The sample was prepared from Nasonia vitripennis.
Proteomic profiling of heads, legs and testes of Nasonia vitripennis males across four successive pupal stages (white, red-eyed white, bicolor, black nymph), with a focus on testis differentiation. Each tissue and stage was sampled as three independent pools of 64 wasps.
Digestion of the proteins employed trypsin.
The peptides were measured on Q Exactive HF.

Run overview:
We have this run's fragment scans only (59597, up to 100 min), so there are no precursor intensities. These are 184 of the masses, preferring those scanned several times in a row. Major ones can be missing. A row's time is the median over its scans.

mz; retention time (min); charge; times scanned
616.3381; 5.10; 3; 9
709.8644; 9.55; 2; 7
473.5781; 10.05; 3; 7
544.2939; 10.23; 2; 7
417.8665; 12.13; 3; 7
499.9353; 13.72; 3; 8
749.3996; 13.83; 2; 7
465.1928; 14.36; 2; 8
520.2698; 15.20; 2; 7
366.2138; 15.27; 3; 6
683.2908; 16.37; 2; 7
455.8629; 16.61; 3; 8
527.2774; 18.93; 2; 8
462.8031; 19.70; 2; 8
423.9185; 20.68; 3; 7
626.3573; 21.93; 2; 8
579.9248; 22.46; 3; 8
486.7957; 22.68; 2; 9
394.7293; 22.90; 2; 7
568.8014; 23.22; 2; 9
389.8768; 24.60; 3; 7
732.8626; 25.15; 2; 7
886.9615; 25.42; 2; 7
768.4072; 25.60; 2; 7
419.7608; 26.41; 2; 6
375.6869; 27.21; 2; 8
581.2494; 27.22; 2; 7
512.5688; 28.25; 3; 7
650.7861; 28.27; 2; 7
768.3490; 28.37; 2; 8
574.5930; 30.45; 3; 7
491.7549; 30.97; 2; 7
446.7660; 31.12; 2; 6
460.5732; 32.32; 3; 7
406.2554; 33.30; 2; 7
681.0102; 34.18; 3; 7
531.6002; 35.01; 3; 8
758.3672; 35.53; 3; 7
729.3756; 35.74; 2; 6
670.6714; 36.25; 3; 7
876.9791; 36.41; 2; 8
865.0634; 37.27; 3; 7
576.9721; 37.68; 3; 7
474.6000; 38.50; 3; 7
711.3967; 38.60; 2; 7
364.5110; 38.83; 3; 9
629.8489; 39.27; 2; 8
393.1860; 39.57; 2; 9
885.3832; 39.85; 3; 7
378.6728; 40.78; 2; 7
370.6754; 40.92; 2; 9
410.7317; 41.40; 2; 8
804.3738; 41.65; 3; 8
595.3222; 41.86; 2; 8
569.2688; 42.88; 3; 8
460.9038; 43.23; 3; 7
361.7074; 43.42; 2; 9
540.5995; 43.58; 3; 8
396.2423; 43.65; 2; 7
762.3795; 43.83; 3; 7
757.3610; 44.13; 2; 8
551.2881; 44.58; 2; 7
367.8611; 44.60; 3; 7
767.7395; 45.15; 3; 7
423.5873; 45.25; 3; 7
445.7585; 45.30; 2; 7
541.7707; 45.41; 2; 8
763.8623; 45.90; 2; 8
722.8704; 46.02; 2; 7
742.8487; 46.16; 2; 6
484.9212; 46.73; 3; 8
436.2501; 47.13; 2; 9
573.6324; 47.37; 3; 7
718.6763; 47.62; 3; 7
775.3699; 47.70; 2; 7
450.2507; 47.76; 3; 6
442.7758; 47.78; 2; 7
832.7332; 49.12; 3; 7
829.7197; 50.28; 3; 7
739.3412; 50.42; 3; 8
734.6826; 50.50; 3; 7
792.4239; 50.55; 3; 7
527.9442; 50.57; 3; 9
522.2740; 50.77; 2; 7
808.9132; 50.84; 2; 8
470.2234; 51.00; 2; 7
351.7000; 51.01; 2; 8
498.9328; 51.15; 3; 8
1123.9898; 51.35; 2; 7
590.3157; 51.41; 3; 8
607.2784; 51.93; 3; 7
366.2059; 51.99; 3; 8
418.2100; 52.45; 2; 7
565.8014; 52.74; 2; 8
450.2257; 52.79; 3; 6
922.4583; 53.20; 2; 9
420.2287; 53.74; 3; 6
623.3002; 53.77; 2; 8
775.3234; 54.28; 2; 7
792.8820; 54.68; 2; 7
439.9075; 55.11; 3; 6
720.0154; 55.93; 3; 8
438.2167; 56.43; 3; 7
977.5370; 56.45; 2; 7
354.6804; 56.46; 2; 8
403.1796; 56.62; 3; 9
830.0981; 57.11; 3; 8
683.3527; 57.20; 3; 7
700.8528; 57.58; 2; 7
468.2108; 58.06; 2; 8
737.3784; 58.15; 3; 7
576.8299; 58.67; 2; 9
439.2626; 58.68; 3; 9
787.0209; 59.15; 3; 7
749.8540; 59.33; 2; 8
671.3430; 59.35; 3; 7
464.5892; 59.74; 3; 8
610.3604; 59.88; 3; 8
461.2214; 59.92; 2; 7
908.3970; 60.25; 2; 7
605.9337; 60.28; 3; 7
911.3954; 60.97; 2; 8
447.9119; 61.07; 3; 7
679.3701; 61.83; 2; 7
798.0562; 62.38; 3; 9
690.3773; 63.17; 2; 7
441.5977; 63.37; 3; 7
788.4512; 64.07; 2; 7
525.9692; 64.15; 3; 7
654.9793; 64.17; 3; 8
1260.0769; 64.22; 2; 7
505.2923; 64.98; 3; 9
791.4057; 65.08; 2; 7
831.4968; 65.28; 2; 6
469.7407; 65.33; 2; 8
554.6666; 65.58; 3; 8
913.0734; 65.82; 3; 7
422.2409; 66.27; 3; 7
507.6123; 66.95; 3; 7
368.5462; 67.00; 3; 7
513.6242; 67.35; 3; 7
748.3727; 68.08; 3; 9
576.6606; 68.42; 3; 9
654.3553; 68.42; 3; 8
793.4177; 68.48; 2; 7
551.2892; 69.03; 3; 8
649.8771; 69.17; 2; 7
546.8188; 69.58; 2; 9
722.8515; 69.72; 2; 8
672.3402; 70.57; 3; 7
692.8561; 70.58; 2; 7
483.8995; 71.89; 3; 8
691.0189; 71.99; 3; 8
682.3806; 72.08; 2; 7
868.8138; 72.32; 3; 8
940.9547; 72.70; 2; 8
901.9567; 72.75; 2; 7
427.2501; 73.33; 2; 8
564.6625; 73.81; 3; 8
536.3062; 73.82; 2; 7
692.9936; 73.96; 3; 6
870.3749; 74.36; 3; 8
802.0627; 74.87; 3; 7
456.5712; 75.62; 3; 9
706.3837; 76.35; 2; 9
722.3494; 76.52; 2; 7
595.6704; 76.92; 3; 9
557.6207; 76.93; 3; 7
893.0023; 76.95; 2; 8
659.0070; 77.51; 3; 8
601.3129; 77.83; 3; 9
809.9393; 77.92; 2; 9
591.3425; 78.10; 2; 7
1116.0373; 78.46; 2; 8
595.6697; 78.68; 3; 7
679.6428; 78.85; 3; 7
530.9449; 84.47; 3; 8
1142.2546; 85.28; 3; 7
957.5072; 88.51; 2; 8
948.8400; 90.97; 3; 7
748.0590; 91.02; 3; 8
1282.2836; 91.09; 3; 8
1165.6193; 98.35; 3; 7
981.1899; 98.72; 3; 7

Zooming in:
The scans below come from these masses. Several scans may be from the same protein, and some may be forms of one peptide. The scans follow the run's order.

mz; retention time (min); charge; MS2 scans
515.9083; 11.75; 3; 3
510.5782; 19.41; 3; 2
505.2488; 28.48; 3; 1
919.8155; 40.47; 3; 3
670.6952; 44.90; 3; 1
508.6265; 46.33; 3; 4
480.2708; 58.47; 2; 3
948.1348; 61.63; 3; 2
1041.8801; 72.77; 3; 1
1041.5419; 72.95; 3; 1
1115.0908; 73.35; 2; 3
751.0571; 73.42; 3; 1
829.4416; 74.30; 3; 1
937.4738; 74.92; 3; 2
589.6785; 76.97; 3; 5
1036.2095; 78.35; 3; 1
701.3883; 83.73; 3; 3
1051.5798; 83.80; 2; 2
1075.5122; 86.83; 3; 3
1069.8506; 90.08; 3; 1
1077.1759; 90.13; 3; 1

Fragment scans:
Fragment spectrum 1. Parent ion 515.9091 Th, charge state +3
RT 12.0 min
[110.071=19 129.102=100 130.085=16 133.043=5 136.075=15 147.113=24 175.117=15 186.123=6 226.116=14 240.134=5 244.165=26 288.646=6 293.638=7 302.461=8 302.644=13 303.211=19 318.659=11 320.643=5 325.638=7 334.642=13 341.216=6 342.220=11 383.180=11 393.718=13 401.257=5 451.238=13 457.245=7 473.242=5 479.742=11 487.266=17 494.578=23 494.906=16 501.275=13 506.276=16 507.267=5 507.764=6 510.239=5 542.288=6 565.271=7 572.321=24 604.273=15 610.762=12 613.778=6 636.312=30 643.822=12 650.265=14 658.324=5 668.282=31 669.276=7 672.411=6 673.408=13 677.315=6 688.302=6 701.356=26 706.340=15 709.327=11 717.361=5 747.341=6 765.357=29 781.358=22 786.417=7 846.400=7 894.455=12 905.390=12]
Identified fragments: 129.102 y(1)-H2O, 668.282 b(6), 636.312 y(5), 765.357 y(6), 701.356 y(6)-CH4SO, 147.113 y(1), 494.578 parent-CH4SO+++, 781.358 b(7), 303.211 y(2), 130.085 y(1)-NH3, 136.075 imm. Y, 650.265 b(6)-H2O, 334.642 b(6)++, 501.275 y(4)-CH4SO, 318.659 y(5)++, 383.180 y(6)++, 565.271 y(4), 325.638 b(6)-H2O++, 613.778 y(11)++, 747.341 y(6)-H2O, 717.361 b(7)-CH4SO, 510.239 parent-NH3+++
Candidate sequences:
1. YRGM(ox)GSIEAM(ox)DRK [99%]

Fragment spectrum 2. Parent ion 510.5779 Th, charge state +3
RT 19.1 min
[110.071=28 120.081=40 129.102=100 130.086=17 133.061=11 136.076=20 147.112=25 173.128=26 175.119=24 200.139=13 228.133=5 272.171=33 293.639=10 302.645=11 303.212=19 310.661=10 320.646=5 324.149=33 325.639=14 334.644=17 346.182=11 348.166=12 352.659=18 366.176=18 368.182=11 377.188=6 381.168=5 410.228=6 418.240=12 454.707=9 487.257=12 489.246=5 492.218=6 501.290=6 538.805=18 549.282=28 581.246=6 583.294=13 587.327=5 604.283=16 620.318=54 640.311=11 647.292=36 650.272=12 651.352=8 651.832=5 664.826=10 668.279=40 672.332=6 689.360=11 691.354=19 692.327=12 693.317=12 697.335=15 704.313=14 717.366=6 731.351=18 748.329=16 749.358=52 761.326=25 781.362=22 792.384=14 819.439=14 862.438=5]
Against scan 1, the neutral mass is about 15.99 Da lighter. The peaks in common include that scan's b(6), b(6)++, b(7), y(1) and y(2). Shifted by that mass, divided by the ion's charge: that scan's y(4) to 549.282, y(5) to 620.318, y(5)++ to 310.661, y(6) to 749.358.
Identified fragments: 129.102 y(1)-H2O, 620.318 y(5), 749.358 y(6), 668.279 b(6), 549.282 y(4), 147.112 y(1), 781.362 b(7), 136.076 imm. Y, 303.212 y(2), 731.351 y(6)-H2O, 366.176 y(6)-H2O++, 334.644 b(6)++, 130.086 y(1)-NH3, 604.283 b(6)-CH4SO, 325.639 b(6)-H2O++, 418.240 y(3), 650.272 b(6)-H2O, 310.661 y(5)++, 717.366 b(7)-CH4SO, 377.188 b(3), 581.246 b(5), 862.438 y(7), 489.246 parent-CH4SO+++
Candidate sequences:
1. YRGM(ox)GSIEAMDRK [99%]

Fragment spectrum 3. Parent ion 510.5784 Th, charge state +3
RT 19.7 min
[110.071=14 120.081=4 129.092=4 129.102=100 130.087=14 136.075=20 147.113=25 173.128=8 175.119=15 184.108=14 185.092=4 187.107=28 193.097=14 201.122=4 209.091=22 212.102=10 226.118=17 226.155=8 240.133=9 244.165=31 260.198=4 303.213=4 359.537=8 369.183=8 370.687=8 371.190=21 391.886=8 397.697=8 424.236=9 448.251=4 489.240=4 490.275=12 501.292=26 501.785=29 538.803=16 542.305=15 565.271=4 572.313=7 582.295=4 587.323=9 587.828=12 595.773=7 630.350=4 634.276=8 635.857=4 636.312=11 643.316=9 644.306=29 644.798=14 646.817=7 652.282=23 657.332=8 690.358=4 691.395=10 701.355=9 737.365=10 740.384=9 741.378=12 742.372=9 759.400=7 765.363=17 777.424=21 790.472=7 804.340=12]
Against scan 1, this peptide measures about 15.99 Da lighter. Recurring here: that scan's y(1), y(2), y(4) and y(5). Shifted by that mass: that scan's b(6) to 652.282, b(7) to 765.363.
Identified fragments: 129.102 y(1)-H2O, 147.113 y(1), 652.282 b(6), 136.075 imm. Y, 765.363 b(7), 130.087 y(1)-NH3, 636.312 y(5), 701.355 y(6)-CH4SO, 634.276 b(6)-H2O, 572.313 y(5)-CH4SO, 303.213 y(2), 489.240 parent-CH4SO+++, 565.271 y(4)
Candidate sequences:
1. YRGMGSIEAM(ox)DRK [90%]

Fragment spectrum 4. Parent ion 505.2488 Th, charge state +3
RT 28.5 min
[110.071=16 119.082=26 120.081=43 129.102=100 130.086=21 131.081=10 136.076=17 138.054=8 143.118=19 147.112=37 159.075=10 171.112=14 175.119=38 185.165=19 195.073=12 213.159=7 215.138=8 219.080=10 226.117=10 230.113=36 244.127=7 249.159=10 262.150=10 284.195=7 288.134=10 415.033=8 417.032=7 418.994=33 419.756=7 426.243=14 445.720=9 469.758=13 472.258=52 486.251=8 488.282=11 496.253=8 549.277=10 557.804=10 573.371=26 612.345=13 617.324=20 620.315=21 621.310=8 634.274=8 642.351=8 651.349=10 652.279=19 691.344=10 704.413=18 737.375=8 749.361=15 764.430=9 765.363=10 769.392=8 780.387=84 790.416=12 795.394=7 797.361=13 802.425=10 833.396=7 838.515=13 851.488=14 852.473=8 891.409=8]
Against scan 2, the neutral mass is about 15.99 Da lighter. Shared peaks include that scan's y(1), y(4), y(5) and y(6). Moved by the same mass: scan 2's b(6) to 652.279, b(7) to 765.363.
Identified fragments: 129.102 y(1)-H2O, 147.112 y(1), 130.086 y(1)-NH3, 620.315 y(5), 652.279 b(6), 136.076 imm. Y, 749.361 y(6), 765.363 b(7), 549.277 y(4), 634.274 b(6)-H2O, 737.375 a(7)
Candidate sequences:
1. YRGMGSIEAMDRK [90%]

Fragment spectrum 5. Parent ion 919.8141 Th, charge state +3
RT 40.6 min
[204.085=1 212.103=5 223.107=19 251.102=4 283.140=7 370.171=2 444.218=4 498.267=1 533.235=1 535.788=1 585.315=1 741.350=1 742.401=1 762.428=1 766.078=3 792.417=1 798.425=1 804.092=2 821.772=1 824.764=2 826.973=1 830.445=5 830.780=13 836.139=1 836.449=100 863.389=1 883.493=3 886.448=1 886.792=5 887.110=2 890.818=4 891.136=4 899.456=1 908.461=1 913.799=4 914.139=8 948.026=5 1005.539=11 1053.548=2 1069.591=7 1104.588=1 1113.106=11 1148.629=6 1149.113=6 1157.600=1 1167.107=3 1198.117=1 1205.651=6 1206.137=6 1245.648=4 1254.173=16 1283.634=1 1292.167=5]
Identified fragments: 836.449 y(24)+++, 223.107 a(2), 1254.173 y(24)++, 1005.539 y(19)++, 1113.106 y(21)++, 914.139 parent-NH3+++, 1069.591 y(20)++, 283.140 PNA internal, 1149.113 b(22)-NH3++, 1148.629 y(22)++, 1205.651 y(23)++, 1206.137 b(23)++, 212.103 PN internal, 948.026 y(18)++, 1292.167 b(25)++, 251.102 b(2), 1245.648 y(24)-NH3++, 444.218 y(4), 913.799 parent-H2O+++, 883.493 y(17)++, 370.171 PNAS internal, 804.092 y(23)+++, 1053.548 y(11)-NH3, 1157.600 b(22)++, 899.456 b(17)-H2O++, 863.389 b(8), 533.235 b(5), 535.788 y(11)++, 498.267 y(10)-H2O++, 585.315 y(12)++, 741.350 y(7)-NH3, 762.428 y(15)++, 1283.634 b(25)-NH3++, 1104.588 y(21)-NH3++, 908.461 b(17)++
Candidate sequences:
1. SYPNASKDENKQLLVGAAIGTRPGDR [99%]

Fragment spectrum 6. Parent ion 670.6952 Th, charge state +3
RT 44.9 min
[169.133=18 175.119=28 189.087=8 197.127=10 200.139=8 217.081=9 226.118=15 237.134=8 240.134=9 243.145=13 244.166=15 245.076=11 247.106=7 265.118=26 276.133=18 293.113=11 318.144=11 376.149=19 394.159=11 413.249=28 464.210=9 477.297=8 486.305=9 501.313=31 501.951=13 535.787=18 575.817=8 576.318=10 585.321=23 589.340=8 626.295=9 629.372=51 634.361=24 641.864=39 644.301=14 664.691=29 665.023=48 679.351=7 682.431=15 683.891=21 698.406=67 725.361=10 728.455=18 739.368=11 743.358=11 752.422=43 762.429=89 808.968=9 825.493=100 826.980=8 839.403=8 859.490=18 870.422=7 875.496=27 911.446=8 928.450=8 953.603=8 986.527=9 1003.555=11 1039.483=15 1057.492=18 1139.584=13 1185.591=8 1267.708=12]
Relative to scan 5, this peptide measures about 747.36 Da lighter. Recurring here: that scan's y(11)++, y(12)++ and y(15)++.
Identified fragments: 762.429 y(15)++, 698.406 y(14)++, 665.023 parent-NH3+++, 641.864 y(13)++, 664.691 parent-H2O+++, 175.119 y(1), 585.321 y(12)++, 535.787 y(11)++, 245.076 b(2), 576.318 y(12)-H2O++, 217.081 a(2), 589.340 y(17)+++
Candidate sequences:
1. DENKQLLVGAAIGTRPGDR [90%]

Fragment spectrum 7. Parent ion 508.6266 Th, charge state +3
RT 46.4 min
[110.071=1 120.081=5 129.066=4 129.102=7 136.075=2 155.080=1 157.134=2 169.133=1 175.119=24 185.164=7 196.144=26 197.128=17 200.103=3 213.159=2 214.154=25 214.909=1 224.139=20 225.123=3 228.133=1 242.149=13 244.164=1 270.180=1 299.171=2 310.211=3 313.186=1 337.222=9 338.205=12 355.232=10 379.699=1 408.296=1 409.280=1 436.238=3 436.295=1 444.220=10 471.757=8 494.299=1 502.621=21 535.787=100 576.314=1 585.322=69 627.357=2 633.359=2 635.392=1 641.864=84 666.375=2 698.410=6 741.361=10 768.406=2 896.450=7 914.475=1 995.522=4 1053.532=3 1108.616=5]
Relative to scan 6, this peptide measures about 486.21 Da lighter. The peaks in common include scan 6's y(1), y(11)++, y(12)++, y(13)++ and y(14)++.
Identified fragments: 535.787 y(11)++, 641.864 y(13)++, 585.322 y(12)++, 214.154 a(2), 175.119 y(1), 502.621 parent-H2O+++, 224.139 b(2)-H2O, 242.149 b(2), 338.205 b(3)-NH3, 741.361 y(7)-NH3, 355.232 b(3), 444.220 y(4), 337.222 b(3)-H2O, 471.757 y(9)++, 185.164 LV-CO internal, 698.410 y(14)++, 129.066 GA internal, 200.103 GAA internal, 225.123 b(2)-NH3, 436.238 y(8)++, 1053.532 y(11)-NH3, 213.159 LV internal, 299.171 VGAA internal, 666.375 b(14)-H2O++, 228.133 VGA internal, 379.699 y(7)++, 270.180 LVG internal, 576.314 y(12)-H2O++, 155.080 PG internal, 635.392 b(7)-H2O, 313.186 GAAI internal, 494.299 b(5)-NH3, 436.295 b(4)-H2O
Candidate sequences:
1. QLLVGAAIGTRPGDR [99%]

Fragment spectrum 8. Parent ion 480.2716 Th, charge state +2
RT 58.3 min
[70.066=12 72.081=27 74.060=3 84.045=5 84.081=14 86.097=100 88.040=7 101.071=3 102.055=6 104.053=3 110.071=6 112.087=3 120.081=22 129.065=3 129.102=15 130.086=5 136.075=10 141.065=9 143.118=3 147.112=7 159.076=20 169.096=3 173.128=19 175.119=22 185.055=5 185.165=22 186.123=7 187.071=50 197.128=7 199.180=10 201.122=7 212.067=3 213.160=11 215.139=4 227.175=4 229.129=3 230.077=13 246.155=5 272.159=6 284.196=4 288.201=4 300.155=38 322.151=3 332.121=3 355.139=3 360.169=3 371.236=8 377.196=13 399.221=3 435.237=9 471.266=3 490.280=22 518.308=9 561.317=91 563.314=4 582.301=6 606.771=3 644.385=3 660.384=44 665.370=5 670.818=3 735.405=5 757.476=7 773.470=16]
Identified fragments: 86.097 imm. L/I, 561.317 y(5), 187.071 b(2), 660.384 y(6), 300.155 b(3), 72.081 imm. V, 490.280 y(4), 185.165 LV-CO internal, 175.119 y(1), 159.076 a(2), 773.470 y(7), 377.196 y(3), 213.160 LV internal, 102.055 imm. E, 272.159 a(3), 246.155 y(2), 84.045 imm. E-H2O, 284.196 LVA internal, 229.129 y(2)-NH3, 399.221 b(4), 104.053 imm. M, 471.266 parent-H2O++, 360.169 y(3)-NH3, 112.087 imm. R-NH3
Candidate sequences:
1. GELVALMAR [99%]

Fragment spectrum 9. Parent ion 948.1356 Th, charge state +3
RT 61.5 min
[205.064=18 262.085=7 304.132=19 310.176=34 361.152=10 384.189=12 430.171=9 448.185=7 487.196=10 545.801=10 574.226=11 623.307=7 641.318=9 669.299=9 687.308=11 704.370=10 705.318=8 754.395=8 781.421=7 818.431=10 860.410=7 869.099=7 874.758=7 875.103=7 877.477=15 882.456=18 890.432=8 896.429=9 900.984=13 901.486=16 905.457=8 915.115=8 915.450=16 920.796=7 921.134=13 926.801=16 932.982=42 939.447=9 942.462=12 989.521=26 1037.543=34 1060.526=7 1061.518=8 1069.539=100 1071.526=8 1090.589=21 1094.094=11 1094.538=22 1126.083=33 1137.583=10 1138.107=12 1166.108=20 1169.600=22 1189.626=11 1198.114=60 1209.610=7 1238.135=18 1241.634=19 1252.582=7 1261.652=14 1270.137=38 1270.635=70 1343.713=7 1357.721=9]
Identified fragments: 1069.539 y(19)++, 1270.635 y(24)++ 13C, 1198.114 y(22)++, 932.982 y(17)++, 1270.137 y(24)++, 1037.543 y(19)-CH4SO++, 310.176 y(2), 1126.083 y(20)++, 989.521 y(18)++, 1169.600 y(21)++, 1090.589 y(10), 1166.108 y(22)-CH4SO++, 304.132 b(3), 1241.634 y(23)++, 882.456 y(16)++, 205.064 GM(ox) internal, 1238.135 y(24)-CH4SO++, 901.486 y(17)-CH4SO++ 13C, 926.801 parent-CH4SO+++, 915.450 y(26)+++ 13C, 877.477 y(8), 900.984 y(17)-CH4SO++, 384.189 b(5)-CH4SO, 942.462 parent-NH3+++, 687.308 b(8)-H2O, 574.226 b(7)-H2O, 818.431 y(15)++, 487.196 b(6)-H2O, 704.370 y(13)++, 361.152 b(4), 545.801 y(10)++, 430.171 b(5)-H2O, 915.115 y(26)+++, 705.318 b(8), 448.185 b(5), 262.085 GM(ox)G internal, 1060.526 y(19)-H2O++
Candidate sequences:
1. VGM(ox)GSGSIC(cam)ITQEVM(ox)AVGRPQATAVYK [99%]

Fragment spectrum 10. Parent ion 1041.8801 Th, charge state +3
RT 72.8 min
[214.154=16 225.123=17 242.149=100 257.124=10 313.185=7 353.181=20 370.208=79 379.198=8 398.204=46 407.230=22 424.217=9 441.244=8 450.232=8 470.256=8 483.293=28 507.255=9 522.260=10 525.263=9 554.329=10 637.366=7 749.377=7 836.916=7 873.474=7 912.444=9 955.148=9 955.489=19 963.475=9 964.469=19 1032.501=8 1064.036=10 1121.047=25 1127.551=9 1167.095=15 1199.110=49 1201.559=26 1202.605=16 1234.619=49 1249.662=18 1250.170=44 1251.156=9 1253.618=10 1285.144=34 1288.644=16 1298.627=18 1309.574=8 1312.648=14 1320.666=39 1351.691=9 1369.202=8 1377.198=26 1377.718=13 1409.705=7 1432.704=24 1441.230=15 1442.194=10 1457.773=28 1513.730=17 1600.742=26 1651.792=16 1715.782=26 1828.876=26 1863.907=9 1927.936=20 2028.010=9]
Identified fragments: 242.149 b(2), 370.208 b(3), 1234.619 y(23)++, 1199.110 y(22)++, 1320.666 y(25)++, 1285.144 y(24)++, 483.293 b(4), 1600.742 y(14), 1715.782 y(15), 1377.198 y(26)++, 1828.876 y(16), 1121.047 y(20)++, 1432.704 y(27)-NH3++, 407.230 y(3), 1927.936 y(17), 353.181 b(3)-NH3, 964.469 y(17)++, 1298.627 y(11), 1513.730 y(13), 225.123 b(2)-NH3, 1651.792 y(15)-CH4SO, 214.154 a(2), 1167.095 y(22)-CH4SO++, 1441.230 y(27)++, 522.260 y(4), 257.124 QQ internal, 554.329 b(5), 507.255 SKYQ internal, 912.444 y(7), 441.244 QQLA internal, 379.198 SKY internal, 313.185 QLA internal, 637.366 b(6)-H2O, 749.377 y(6)
Candidate sequences:
1. LQQLATAGVDVVVLDSSQGNSKYQVDM(ox)IK isolated at M+1 [99%]

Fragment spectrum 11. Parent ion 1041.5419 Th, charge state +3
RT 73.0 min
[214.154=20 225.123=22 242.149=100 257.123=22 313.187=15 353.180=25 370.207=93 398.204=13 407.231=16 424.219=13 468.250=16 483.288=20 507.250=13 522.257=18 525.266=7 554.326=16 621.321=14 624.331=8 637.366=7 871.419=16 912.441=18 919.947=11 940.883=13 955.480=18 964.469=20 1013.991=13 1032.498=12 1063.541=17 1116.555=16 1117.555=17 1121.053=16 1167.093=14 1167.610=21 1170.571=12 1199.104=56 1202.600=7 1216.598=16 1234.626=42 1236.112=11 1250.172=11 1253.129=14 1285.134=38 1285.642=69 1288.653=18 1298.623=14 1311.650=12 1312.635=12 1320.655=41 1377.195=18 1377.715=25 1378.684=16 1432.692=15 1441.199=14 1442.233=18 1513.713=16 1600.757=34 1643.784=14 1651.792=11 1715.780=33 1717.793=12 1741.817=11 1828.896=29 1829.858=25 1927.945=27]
Identified fragments: 242.149 b(2), 370.207 b(3), 1285.642 y(24)++ 13C, 1199.104 y(22)++, 1234.626 y(23)++, 1320.655 y(25)++, 1285.134 y(24)++, 1600.757 y(14), 1715.780 y(15), 1828.896 y(16), 1927.945 y(17), 353.180 b(3)-NH3, 225.123 b(2)-NH3, 257.123 QQ internal, 214.154 a(2), 483.288 b(4), 964.469 y(17)++, 955.480 y(17)-H2O++, 1288.653 y(25)-CH4SO++, 522.257 y(4), 1377.195 y(26)++, 912.441 y(7), 1063.541 y(19)++, 407.231 y(3), 554.326 b(5), 1513.713 y(13), 1121.053 y(20)++, 313.187 QLA internal, 1432.692 y(27)-NH3++, 621.321 y(5), 1167.093 y(22)-CH4SO++, 1441.199 y(27)++, 1298.623 y(11), 507.250 SKYQ internal, 1013.991 y(18)++, 1311.650 y(25)-H2O++, 1170.571 y(21)++, 1651.792 y(15)-CH4SO, 637.366 b(6)-H2O
Candidate sequences:
1. LQQLATAGVDVVVLDSSQGNSKYQVDM(ox)IK [99%]

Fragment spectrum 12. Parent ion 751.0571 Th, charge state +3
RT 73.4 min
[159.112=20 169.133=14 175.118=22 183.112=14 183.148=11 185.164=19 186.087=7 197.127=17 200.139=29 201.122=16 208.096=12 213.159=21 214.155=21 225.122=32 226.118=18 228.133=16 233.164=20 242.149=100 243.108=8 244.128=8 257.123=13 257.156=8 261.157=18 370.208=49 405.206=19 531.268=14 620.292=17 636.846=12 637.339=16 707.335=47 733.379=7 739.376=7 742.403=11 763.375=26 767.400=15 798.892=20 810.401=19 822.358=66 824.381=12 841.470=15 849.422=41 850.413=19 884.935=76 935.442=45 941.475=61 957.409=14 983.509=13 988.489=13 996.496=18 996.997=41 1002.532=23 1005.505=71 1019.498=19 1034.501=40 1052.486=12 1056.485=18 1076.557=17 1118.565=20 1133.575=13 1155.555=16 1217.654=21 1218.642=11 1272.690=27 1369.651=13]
Against scan 11, this peptide measures about 871.45 Da lighter. Recurring here: that scan's b(2) and b(3). Shifted by that mass, divided by the ion's charge: that scan's y(22)++ to 763.375 (y(15)++ here), y(23)++ to 798.892 (y(16)++ here), y(24)++ to 849.422 (y(17)++ here), y(25)++ to 884.935 (y(18)++ here), y(26)++ to 941.475 (y(19)++ here).
Identified fragments: 242.149 b(2), 884.935 y(18)++, 1005.505 y(20)++, 822.358 y(8), 941.475 y(19)++, 370.208 b(3), 707.335 y(7), 935.442 y(9), 849.422 y(17)++, 996.997 y(20)-NH3++, 1034.501 y(10), 225.122 b(2)-NH3, 763.375 y(15)++, 1217.654 b(12), 213.159 VL internal, 214.155 a(2), 1118.565 b(11), 798.892 y(16)++, 405.206 y(4), 1019.498 b(10), 185.164 VL-CO internal, 996.496 y(20)-H2O++, 226.118 ATA-H2O internal, 620.292 y(6), 228.133 AGV internal, 1369.651 y(13), 1133.575 y(11), 257.123 QQ internal, 244.128 ATA internal, 186.087 QG internal
Candidate sequences:
1. LQQLATAGVDVVVLDSSQGNSK with a sodium ion in place of a proton (+21.982 Da) (unlocalised) [90%]

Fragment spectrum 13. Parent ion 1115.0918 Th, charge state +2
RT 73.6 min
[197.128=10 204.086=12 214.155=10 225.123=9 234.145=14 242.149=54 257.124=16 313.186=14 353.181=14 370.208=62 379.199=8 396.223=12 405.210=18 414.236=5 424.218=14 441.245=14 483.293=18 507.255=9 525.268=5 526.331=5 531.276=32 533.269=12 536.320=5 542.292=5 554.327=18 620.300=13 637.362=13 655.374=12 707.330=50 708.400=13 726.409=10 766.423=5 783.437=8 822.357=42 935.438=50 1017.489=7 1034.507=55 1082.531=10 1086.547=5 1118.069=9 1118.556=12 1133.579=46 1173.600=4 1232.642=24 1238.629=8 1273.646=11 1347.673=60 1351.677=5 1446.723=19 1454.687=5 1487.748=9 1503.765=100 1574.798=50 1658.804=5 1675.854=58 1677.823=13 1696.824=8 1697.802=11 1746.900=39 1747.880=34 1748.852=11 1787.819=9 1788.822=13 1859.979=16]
Relative to scan 12, the neutral mass is about 21.98 Da lighter. The peaks in common include that scan's b(3), y(4), y(6), y(7), y(8), y(9), y(10) and y(11). Shifted by that mass: scan 12's y(13) to 1347.673.
Identified fragments: 1503.765 y(15), 370.208 b(3), 1347.673 y(13), 1675.854 y(17), 1034.507 y(10), 242.149 b(2), 707.330 y(7), 1574.798 y(16), 935.438 y(9), 1133.579 y(11), 822.357 y(8), 1746.900 y(18), 1232.642 y(12), 1446.723 y(14), 405.210 y(4), 554.327 b(5), 483.293 b(4), 1859.979 y(19), 257.124 QQ internal, 441.245 QQLA internal, 234.145 y(2), 313.186 QLA internal, 353.181 b(3)-NH3, 708.400 b(7)-H2O, 637.362 b(6)-H2O, 620.300 y(6), 533.269 y(5), 655.374 b(6), 726.409 b(7), 214.155 a(2), 225.123 b(2)-NH3, 783.437 b(8), 1017.489 y(10)-NH3, 536.320 b(5)-H2O, 414.236 QLAT internal, 1658.804 y(17)-NH3, 526.331 a(5)
Candidate sequences:
1. LQQLATAGVDVVVLDSSQGNSK [99%]

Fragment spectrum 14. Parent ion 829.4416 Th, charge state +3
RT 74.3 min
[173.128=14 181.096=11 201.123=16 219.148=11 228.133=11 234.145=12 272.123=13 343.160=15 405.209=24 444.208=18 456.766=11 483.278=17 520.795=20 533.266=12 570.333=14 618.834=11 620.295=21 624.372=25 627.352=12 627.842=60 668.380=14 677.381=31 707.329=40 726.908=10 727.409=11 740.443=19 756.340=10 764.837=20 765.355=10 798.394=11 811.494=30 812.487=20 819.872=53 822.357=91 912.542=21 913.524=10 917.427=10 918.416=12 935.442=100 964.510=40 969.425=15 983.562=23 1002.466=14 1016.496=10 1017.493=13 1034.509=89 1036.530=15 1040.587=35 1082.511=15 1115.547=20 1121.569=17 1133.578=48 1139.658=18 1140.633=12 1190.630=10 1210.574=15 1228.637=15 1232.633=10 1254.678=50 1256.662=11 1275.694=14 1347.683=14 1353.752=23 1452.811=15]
Against scan 13, the neutral mass is about 257.13 Da heavier. Shared peaks include scan 13's y(6), y(7), y(8), y(9), y(10), y(11), y(12) and y(13). Shifted by that mass: that scan's b(3) to 627.352 (b(5) here), b(4) to 740.443 (b(6) here), b(7) to 983.562 (b(9) here), b(8) to 1040.587 (b(10) here).
Identified fragments: 935.442 y(9), 822.357 y(8), 1034.509 y(10), 627.842 b(12)++, 1254.678 b(12), 1133.578 y(11), 707.329 y(7), 1040.587 b(10), 677.381 b(13)++, 811.494 b(7), 405.209 y(4), 1353.752 b(13), 983.562 b(9), 620.295 y(6), 912.542 b(8), 520.795 b(10)++, 740.443 b(6), 1139.658 b(11), 483.278 b(9)-H2O++, 343.160 AGVD internal, 1452.811 b(14), 668.380 b(13)-H2O++, 1347.683 y(13), 570.333 b(11)++, 272.123 GVD internal, 1017.493 y(10)-NH3, 627.352 b(5), 533.266 y(5), 918.416 y(9)-NH3, 234.145 y(2), 456.766 b(8)++, 727.409 b(14)++ 13C, 228.133 AGV internal, 618.834 b(12)-H2O++, 726.908 b(14)++, 917.427 y(9)-H2O, 1016.496 y(10)-H2O, 1232.633 y(12)
Candidate sequences:
1. TRLQQLATAGVDVVVLDSSQGNSK [99%]

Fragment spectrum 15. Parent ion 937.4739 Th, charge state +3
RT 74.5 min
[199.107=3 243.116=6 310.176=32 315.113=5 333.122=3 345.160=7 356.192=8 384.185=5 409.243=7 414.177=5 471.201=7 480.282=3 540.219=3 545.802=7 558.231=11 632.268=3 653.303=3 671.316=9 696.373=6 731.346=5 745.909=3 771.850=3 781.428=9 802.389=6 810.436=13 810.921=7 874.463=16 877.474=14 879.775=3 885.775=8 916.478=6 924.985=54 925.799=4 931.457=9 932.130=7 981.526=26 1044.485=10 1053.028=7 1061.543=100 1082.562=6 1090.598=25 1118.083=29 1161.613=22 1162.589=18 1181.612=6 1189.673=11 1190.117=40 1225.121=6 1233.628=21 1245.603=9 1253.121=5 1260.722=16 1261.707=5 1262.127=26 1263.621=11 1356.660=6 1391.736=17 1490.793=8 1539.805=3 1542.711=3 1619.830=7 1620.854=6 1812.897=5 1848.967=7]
Relative to scan 9, this peptide measures about 31.99 Da lighter. Recurring here: that scan's y(2), y(8), y(10) and y(10)++.
Identified fragments: 1061.543 y(19)++, 924.985 y(17)++, 1190.117 y(22)++, 310.176 y(2), 1118.083 y(20)++, 1262.127 y(24)++, 981.526 y(18)++, 1090.598 y(10), 1161.613 y(21)++, 1233.628 y(23)++, 1391.736 y(13), 1260.722 y(12), 874.463 y(16)++, 877.474 y(8), 810.436 y(15)++, 1189.673 y(11), 558.231 b(7)-H2O, 931.457 parent-H2O+++, 671.316 b(8)-H2O, 1490.793 y(14), 1619.830 y(15), 409.243 y(3), 545.802 y(10)++, 1848.967 y(17), 1053.028 y(19)-NH3++, 471.201 b(6)-H2O, 345.160 b(4), 696.373 y(13)++, 1181.612 y(22)-NH3++, 916.478 y(17)-NH3++, 1225.121 y(23)-NH3++, 414.177 b(5)-H2O, 1253.121 y(24)-H2O++, 745.909 y(14)++, 333.122 GMGS internal, 480.282 y(4)
Candidate sequences:
1. VGMGSGSIC(cam)ITQEVMAVGRPQATAVYK [99%]

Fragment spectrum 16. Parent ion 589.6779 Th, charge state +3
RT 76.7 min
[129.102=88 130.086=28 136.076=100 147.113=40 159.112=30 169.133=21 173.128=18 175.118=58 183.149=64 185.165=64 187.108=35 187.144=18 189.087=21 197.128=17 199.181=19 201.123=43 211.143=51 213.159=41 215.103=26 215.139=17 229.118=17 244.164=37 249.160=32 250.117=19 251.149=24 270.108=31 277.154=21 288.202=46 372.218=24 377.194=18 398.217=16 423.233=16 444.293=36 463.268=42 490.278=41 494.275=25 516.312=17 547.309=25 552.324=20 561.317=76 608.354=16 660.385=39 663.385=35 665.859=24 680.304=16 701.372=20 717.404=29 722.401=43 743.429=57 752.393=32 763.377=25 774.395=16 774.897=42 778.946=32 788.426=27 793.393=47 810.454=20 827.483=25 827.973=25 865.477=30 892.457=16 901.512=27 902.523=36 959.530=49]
Against scan 8, the neutral mass is about 807.48 Da heavier. Shared peaks include scan 8's y(1), y(3), y(4), y(5) and y(6).
Identified fragments: 561.317 y(5), 183.149 a(2), 175.118 y(1), 211.143 b(2), 959.530 y(9), 722.401 y(13)++, 490.278 y(4), 660.385 y(6), 778.946 y(14)++, 665.859 y(12)++, 377.194 y(3)
Candidate sequences:
1. LPIINEKGELVALMAR [99%]

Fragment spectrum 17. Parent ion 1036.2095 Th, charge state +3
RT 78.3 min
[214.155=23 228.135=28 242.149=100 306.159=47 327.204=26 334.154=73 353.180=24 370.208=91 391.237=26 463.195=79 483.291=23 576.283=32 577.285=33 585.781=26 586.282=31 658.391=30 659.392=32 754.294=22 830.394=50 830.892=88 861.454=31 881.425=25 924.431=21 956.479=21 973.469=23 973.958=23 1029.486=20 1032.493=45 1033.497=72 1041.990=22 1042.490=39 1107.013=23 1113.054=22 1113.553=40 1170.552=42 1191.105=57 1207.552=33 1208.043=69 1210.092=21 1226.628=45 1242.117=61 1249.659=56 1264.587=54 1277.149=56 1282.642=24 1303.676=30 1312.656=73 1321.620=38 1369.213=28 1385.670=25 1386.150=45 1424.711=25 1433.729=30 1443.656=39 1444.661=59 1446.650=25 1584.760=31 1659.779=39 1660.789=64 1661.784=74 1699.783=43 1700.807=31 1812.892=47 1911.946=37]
Relative to scan 11, this peptide measures about 16.00 Da lighter. Recurring here: scan 11's b(2), b(3) and b(4). Moved by the same mass: scan 11's y(3) to 391.237, y(11) to 1282.642, y(14) to 1584.760, y(15) to 1699.783, y(16) to 1812.892.
Identified fragments: 242.149 b(2), 370.208 b(3), 1312.656 y(25)++, 1191.105 y(22)++, 1277.149 y(24)++, 1812.892 y(16), 1226.628 y(23)++, 1699.783 y(15), 1113.553 y(20)++ 13C, 1911.946 y(17), 1584.760 y(14), 1303.676 y(25)-H2O++, 228.135 AGV internal, 1369.213 y(26)++, 391.237 y(3), 1424.711 y(27)-NH3++, 353.180 b(3)-NH3, 1282.642 y(11), 214.155 a(2), 483.291 b(4), 1113.054 y(20)++, 956.479 y(17)++
Candidate sequences:
1. LQQLATAGVDVVVLDSSQGNSKYQVDMIK [90%]

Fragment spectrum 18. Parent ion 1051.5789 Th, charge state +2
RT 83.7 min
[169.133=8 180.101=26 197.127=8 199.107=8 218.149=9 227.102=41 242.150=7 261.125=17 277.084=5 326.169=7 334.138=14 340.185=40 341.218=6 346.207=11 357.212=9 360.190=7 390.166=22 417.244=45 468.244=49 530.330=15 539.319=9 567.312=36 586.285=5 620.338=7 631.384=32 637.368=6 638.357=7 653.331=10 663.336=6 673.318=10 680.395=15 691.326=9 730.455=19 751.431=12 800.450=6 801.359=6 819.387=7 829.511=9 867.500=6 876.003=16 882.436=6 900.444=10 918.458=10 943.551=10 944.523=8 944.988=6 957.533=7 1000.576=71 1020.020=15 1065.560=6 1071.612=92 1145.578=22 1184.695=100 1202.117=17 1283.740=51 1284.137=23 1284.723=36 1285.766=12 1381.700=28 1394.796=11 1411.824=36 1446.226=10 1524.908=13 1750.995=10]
Identified fragments: 1184.695 y(12), 1071.612 y(11), 1000.576 y(10), 468.244 PELQ internal, 417.244 y(4), 227.102 PE internal, 340.185 PEL internal, 567.312 PELQV internal, 1411.824 y(14), 390.166 YPE internal, 876.003 y(17)++, 680.395 PELQVI internal, 530.330 y(5), 334.138 b(3)-H2O, 1524.908 y(15), 1394.796 y(14)-NH3, 346.207 y(3), 943.551 y(9), 673.318 b(6)-H2O, 1750.995 y(17), 900.444 b(8)-H2O, 918.458 b(8), 691.326 b(6), 829.511 y(8), 218.149 y(2), 199.107 PE-CO internal, 819.387 b(7), 242.150 LQ internal, 957.533 y(18)++, 663.336 a(6), 341.218 LQV internal, 867.500 y(17)-NH3++
Candidate sequences:
1. STYPELQVIAGNVVTIAQAK [99%]

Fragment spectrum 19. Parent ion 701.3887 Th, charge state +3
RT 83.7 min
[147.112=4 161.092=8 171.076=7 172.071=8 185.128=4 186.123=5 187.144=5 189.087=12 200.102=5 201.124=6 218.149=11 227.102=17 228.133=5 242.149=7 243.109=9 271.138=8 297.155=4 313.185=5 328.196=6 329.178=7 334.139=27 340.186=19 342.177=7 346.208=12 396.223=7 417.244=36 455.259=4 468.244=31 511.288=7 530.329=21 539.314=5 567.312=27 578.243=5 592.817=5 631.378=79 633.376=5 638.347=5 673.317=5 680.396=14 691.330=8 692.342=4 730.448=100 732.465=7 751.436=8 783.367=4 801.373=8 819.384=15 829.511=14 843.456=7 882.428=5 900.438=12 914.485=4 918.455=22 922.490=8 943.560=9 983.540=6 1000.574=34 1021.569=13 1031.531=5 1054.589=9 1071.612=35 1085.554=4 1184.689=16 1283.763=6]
Same neutral mass as scan 18, in a different charge state and at about the same time. Shared peaks include scan 18's y(3), y(4), y(5), y(8), y(9), y(10), y(11) and y(12).
Identified fragments: 730.448 y(7), 631.378 y(6), 417.244 y(4), 1071.612 y(11), 1000.574 y(10), 468.244 PELQ internal, 334.139 b(3)-H2O, 567.312 PELQV internal, 918.455 b(8), 530.329 y(5), 340.186 PEL internal, 227.102 PE internal, 1184.689 y(12), 819.384 b(7), 829.511 y(8), 680.396 PELQVI internal, 346.208 y(3), 189.087 b(2), 900.438 b(8)-H2O, 218.149 y(2), 243.109 AGN internal, 943.560 y(9), 1054.589 y(11)-NH3, 271.138 GNV internal, 801.373 b(7)-H2O, 172.071 GN internal, 161.092 a(2), 691.330 b(6), 329.178 y(3)-NH3, 242.149 LQ internal, 342.177 AGNV internal, 171.076 b(2)-H2O, 201.124 y(2)-NH3, 1283.763 y(13), 328.196 y(3)-H2O, 983.540 y(10)-NH3, 200.102 AQ internal, 673.317 b(6)-H2O, 633.376 y(13)-H2O++, 1031.531 b(9), 313.185 NVV internal, 578.243 b(5), 228.133 QV internal, 147.112 y(1), 185.128 IA internal, 1085.554 b(10)-NH3
Candidate sequences:
1. STYPELQVIAGNVVTIAQAK [99%]

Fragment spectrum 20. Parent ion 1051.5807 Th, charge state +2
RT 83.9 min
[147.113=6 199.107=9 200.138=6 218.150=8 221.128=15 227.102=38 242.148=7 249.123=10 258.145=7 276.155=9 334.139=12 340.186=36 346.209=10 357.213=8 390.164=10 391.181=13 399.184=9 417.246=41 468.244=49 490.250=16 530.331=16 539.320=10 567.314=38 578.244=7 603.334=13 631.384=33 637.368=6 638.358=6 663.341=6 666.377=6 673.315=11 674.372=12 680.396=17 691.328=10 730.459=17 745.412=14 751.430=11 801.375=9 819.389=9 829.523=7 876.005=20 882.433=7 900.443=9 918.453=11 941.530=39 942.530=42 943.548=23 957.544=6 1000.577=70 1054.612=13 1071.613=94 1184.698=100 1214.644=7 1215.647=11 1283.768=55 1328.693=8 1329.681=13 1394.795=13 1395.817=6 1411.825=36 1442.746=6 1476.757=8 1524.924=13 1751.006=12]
Same neutral mass as scan 19, at another charge and at about the same time. Shared peaks include scan 19's y(5), y(6), y(8), y(9), y(10), y(11), y(12) and y(13).
Identified fragments: 1184.698 y(12), 1071.613 y(11), 1000.577 y(10), 1283.768 y(13), 468.244 PELQ internal, 417.246 y(4), 227.102 PE internal, 567.314 PELQV internal, 340.186 PEL internal, 1411.825 y(14), 631.384 y(6), 943.548 y(9), 876.005 y(17)++, 680.396 PELQVI internal, 530.331 y(5), 1394.795 y(14)-NH3, 1524.924 y(15), 334.139 b(3)-H2O, 1751.006 y(17), 673.315 b(6)-H2O, 918.453 b(8), 691.328 b(6), 390.164 YPE internal, 346.209 y(3), 801.375 b(7)-H2O, 819.389 b(7), 900.443 b(8)-H2O, 199.107 PE-CO internal, 218.150 y(2), 829.523 y(8), 578.244 b(5), 242.148 LQ internal, 957.544 y(18)++, 147.113 y(1), 200.138 y(2)-H2O
Candidate sequences:
1. STYPELQVIAGNVVTIAQAK [99%]
Looks chimeric with: TFTDC(cam)FNC(cam)LPVAAIVDEK (2+, m/z 1050.49): 249.123 b(2), 276.155 y(2), 391.181 y(3), 490.250 y(4), 603.334 y(5), 674.372 y(6), 745.412 y(7), 941.530 y(9), 1054.612 y(10), 1214.644 y(11), 1328.693 y(12)

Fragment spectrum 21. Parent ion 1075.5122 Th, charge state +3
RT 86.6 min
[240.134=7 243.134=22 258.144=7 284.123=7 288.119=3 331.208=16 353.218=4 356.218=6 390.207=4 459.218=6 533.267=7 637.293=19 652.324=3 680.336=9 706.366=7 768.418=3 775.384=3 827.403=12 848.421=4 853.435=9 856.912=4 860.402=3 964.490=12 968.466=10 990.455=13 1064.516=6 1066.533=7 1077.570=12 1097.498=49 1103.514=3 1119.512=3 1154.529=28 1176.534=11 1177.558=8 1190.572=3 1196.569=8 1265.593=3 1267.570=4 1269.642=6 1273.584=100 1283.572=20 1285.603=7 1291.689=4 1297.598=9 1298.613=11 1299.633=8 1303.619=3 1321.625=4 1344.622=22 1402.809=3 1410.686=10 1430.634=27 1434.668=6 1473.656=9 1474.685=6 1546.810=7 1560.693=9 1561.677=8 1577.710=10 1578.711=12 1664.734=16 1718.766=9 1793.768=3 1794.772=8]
Identified fragments: 1273.584 y(11), 1344.622 y(12), 637.293 y(11)++, 331.208 y(3), 990.455 y(8), 827.403 y(7), 1176.534 y(10), 1560.693 y(14), 1718.766 y(16), 680.336 y(6), 1473.656 y(13), 284.123 PGE internal, 240.134 b(3)-H2O, 533.267 y(5), 258.144 b(3), 1064.516 b(11), 1474.685 y(29)-H2O++, 353.218 b(4)-H2O, 1103.514 b(12)-H2O, 768.418 b(9)-H2O, 1119.512 y(9), 288.119 SEA internal
Candidate sequences:
1. GLSIGASTVM(ox)MGSLLAGTSEAPGEYFFSDGVR isolated at M+1 [55%]
2. GLSIGASTVMM(ox)GSLLAGTSEAPGEYFFSDGVR isolated at M+1 [35%]
The fragments leave the site open.

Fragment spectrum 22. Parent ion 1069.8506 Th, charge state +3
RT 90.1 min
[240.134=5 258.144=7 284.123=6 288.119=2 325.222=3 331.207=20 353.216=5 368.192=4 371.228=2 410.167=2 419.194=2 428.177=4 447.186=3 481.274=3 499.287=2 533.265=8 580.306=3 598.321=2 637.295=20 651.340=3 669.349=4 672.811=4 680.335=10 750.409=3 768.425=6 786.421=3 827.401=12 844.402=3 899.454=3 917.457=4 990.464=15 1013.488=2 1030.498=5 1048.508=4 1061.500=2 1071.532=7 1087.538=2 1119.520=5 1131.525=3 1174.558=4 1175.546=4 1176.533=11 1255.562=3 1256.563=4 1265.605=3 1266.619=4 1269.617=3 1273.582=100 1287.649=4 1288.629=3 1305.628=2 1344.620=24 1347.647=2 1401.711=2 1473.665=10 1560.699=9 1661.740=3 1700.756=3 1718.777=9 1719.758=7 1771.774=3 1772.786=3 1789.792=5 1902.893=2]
Identified fragments: 1273.582 y(11), 1344.620 y(12), 637.295 y(11)++, 331.207 y(3), 990.464 y(8), 827.401 y(7), 1176.533 y(10), 680.335 y(6), 1473.665 y(13), 1718.777 y(16), 1560.699 y(14), 533.265 y(5), 258.144 b(3), 284.123 PGE internal, 768.425 b(9)-H2O, 1119.520 y(9), 1789.792 y(17), 353.216 b(4)-H2O, 240.134 b(3)-H2O, 1030.498 b(11)-H2O, 1048.508 b(11), 1174.558 b(13)-H2O, 1287.649 b(14)-H2O, 1256.563 y(11)-NH3, 672.811 y(12)++, 669.349 b(8)-H2O, 1700.756 y(16)-H2O, 1661.740 y(15), 447.186 PGEY internal, 899.454 b(10)-H2O, 1772.786 y(17)-NH3, 481.274 b(6)-H2O, 1255.562 y(11)-H2O, 1771.774 y(17)-H2O, 371.228 b(4), 499.287 b(6), 1902.893 y(18), 288.119 SEA internal, 1087.538 b(12)-H2O, 419.194 STVM internal
Candidate sequences:
1. GLSIGASTVMMGSLLAGTSEAPGEYFFSDGVR [99%]

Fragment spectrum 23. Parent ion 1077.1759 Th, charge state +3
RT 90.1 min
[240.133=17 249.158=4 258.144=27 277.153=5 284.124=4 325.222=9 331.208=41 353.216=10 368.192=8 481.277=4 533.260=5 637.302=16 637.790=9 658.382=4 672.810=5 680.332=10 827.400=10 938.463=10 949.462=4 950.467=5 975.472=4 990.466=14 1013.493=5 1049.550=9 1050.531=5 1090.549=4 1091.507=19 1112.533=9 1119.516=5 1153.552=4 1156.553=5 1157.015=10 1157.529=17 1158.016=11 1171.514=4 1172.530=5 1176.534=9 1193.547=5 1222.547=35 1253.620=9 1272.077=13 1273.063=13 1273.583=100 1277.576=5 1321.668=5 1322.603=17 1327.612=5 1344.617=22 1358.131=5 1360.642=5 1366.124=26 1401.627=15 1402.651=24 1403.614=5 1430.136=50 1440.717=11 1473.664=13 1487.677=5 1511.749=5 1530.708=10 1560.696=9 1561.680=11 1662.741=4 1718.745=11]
Identified fragments: none made
Candidate sequences: not identified

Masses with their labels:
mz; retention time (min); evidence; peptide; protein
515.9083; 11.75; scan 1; YRGM(ox)GSIEAM(ox)DRK; Inosine-5'-monophosphate dehydrogenase (A0A7M7T9R4)
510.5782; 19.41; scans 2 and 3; YRGM(ox)GSIEAMDRK; Inosine-5'-monophosphate dehydrogenase (A0A7M7T9R4)
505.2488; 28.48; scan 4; YRGMGSIEAMDRK; Inosine-5'-monophosphate dehydrogenase (A0A7M7T9R4)
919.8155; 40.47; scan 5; SYPNASKDENKQLLVGAAIGTRPGDR; Inosine-5'-monophosphate dehydrogenase (A0A7M7T9R4)
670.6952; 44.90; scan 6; DENKQLLVGAAIGTRPGDR; Inosine-5'-monophosphate dehydrogenase (A0A7M7T9R4)
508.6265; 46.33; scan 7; QLLVGAAIGTRPGDR; Inosine-5'-monophosphate dehydrogenase (A0A7M7T9R4)
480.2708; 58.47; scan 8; GELVALMAR; Inosine-5'-monophosphate dehydrogenase (A0A7M7T9R4)
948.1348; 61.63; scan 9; VGM(ox)GSGSIC(cam)ITQEVM(ox)AVGRPQATAVYK; Inosine-5'-monophosphate dehydrogenase (A0A7M7T9R4)
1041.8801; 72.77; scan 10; LQQLATAGVDVVVLDSSQGNSKYQVDM(ox)IK isolated at M+1; Inosine-5'-monophosphate dehydrogenase (A0A7M7T9R4)
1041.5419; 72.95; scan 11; LQQLATAGVDVVVLDSSQGNSKYQVDM(ox)IK; Inosine-5'-monophosphate dehydrogenase (A0A7M7T9R4)
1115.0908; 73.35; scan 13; LQQLATAGVDVVVLDSSQGNSK; Inosine-5'-monophosphate dehydrogenase (A0A7M7T9R4)
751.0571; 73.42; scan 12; LQQLATAGVDVVVLDSSQGNSK + a sodium ion in place of a proton (+21.982 Da) (site open); Inosine-5'-monophosphate dehydrogenase (A0A7M7T9R4)
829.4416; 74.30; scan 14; TRLQQLATAGVDVVVLDSSQGNSK; Inosine-5'-monophosphate dehydrogenase (A0A7M7T9R4)
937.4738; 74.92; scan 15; VGMGSGSIC(cam)ITQEVMAVGRPQATAVYK; Inosine-5'-monophosphate dehydrogenase (A0A7M7T9R4)
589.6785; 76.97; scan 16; LPIINEKGELVALMAR; Inosine-5'-monophosphate dehydrogenase (A0A7M7T9R4)
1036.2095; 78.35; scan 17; LQQLATAGVDVVVLDSSQGNSKYQVDMIK; Inosine-5'-monophosphate dehydrogenase (A0A7M7T9R4)
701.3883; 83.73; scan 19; STYPELQVIAGNVVTIAQAK; Inosine-5'-monophosphate dehydrogenase (A0A7M7T9R4)
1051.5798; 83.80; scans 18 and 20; STYPELQVIAGNVVTIAQAK; Inosine-5'-monophosphate dehydrogenase (A0A7M7T9R4)
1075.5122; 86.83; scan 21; GLSIGASTVM(ox)MGSLLAGTSEAPGEYFFSDGVR isolated at M+1 (site uncertain); Inosine-5'-monophosphate dehydrogenase (A0A7M7T9R4)
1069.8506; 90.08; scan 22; GLSIGASTVMMGSLLAGTSEAPGEYFFSDGVR; Inosine-5'-monophosphate dehydrogenase (A0A7M7T9R4)
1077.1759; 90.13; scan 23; no label; -

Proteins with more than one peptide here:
- Scans 1, 2, 3, 4, 5, 6, 7, 8, 9, 10, 11, 12, 13, 14, 15, 16, 17, 18, 19, 20, 21 and 22: 12 peptides of Inosine-5'-monophosphate dehydrogenase (A0A7M7T9R4). These scans cover residues 215-230, 238-294, 298-317, 329-355, 382-413 and 417-429 of its 524 residues.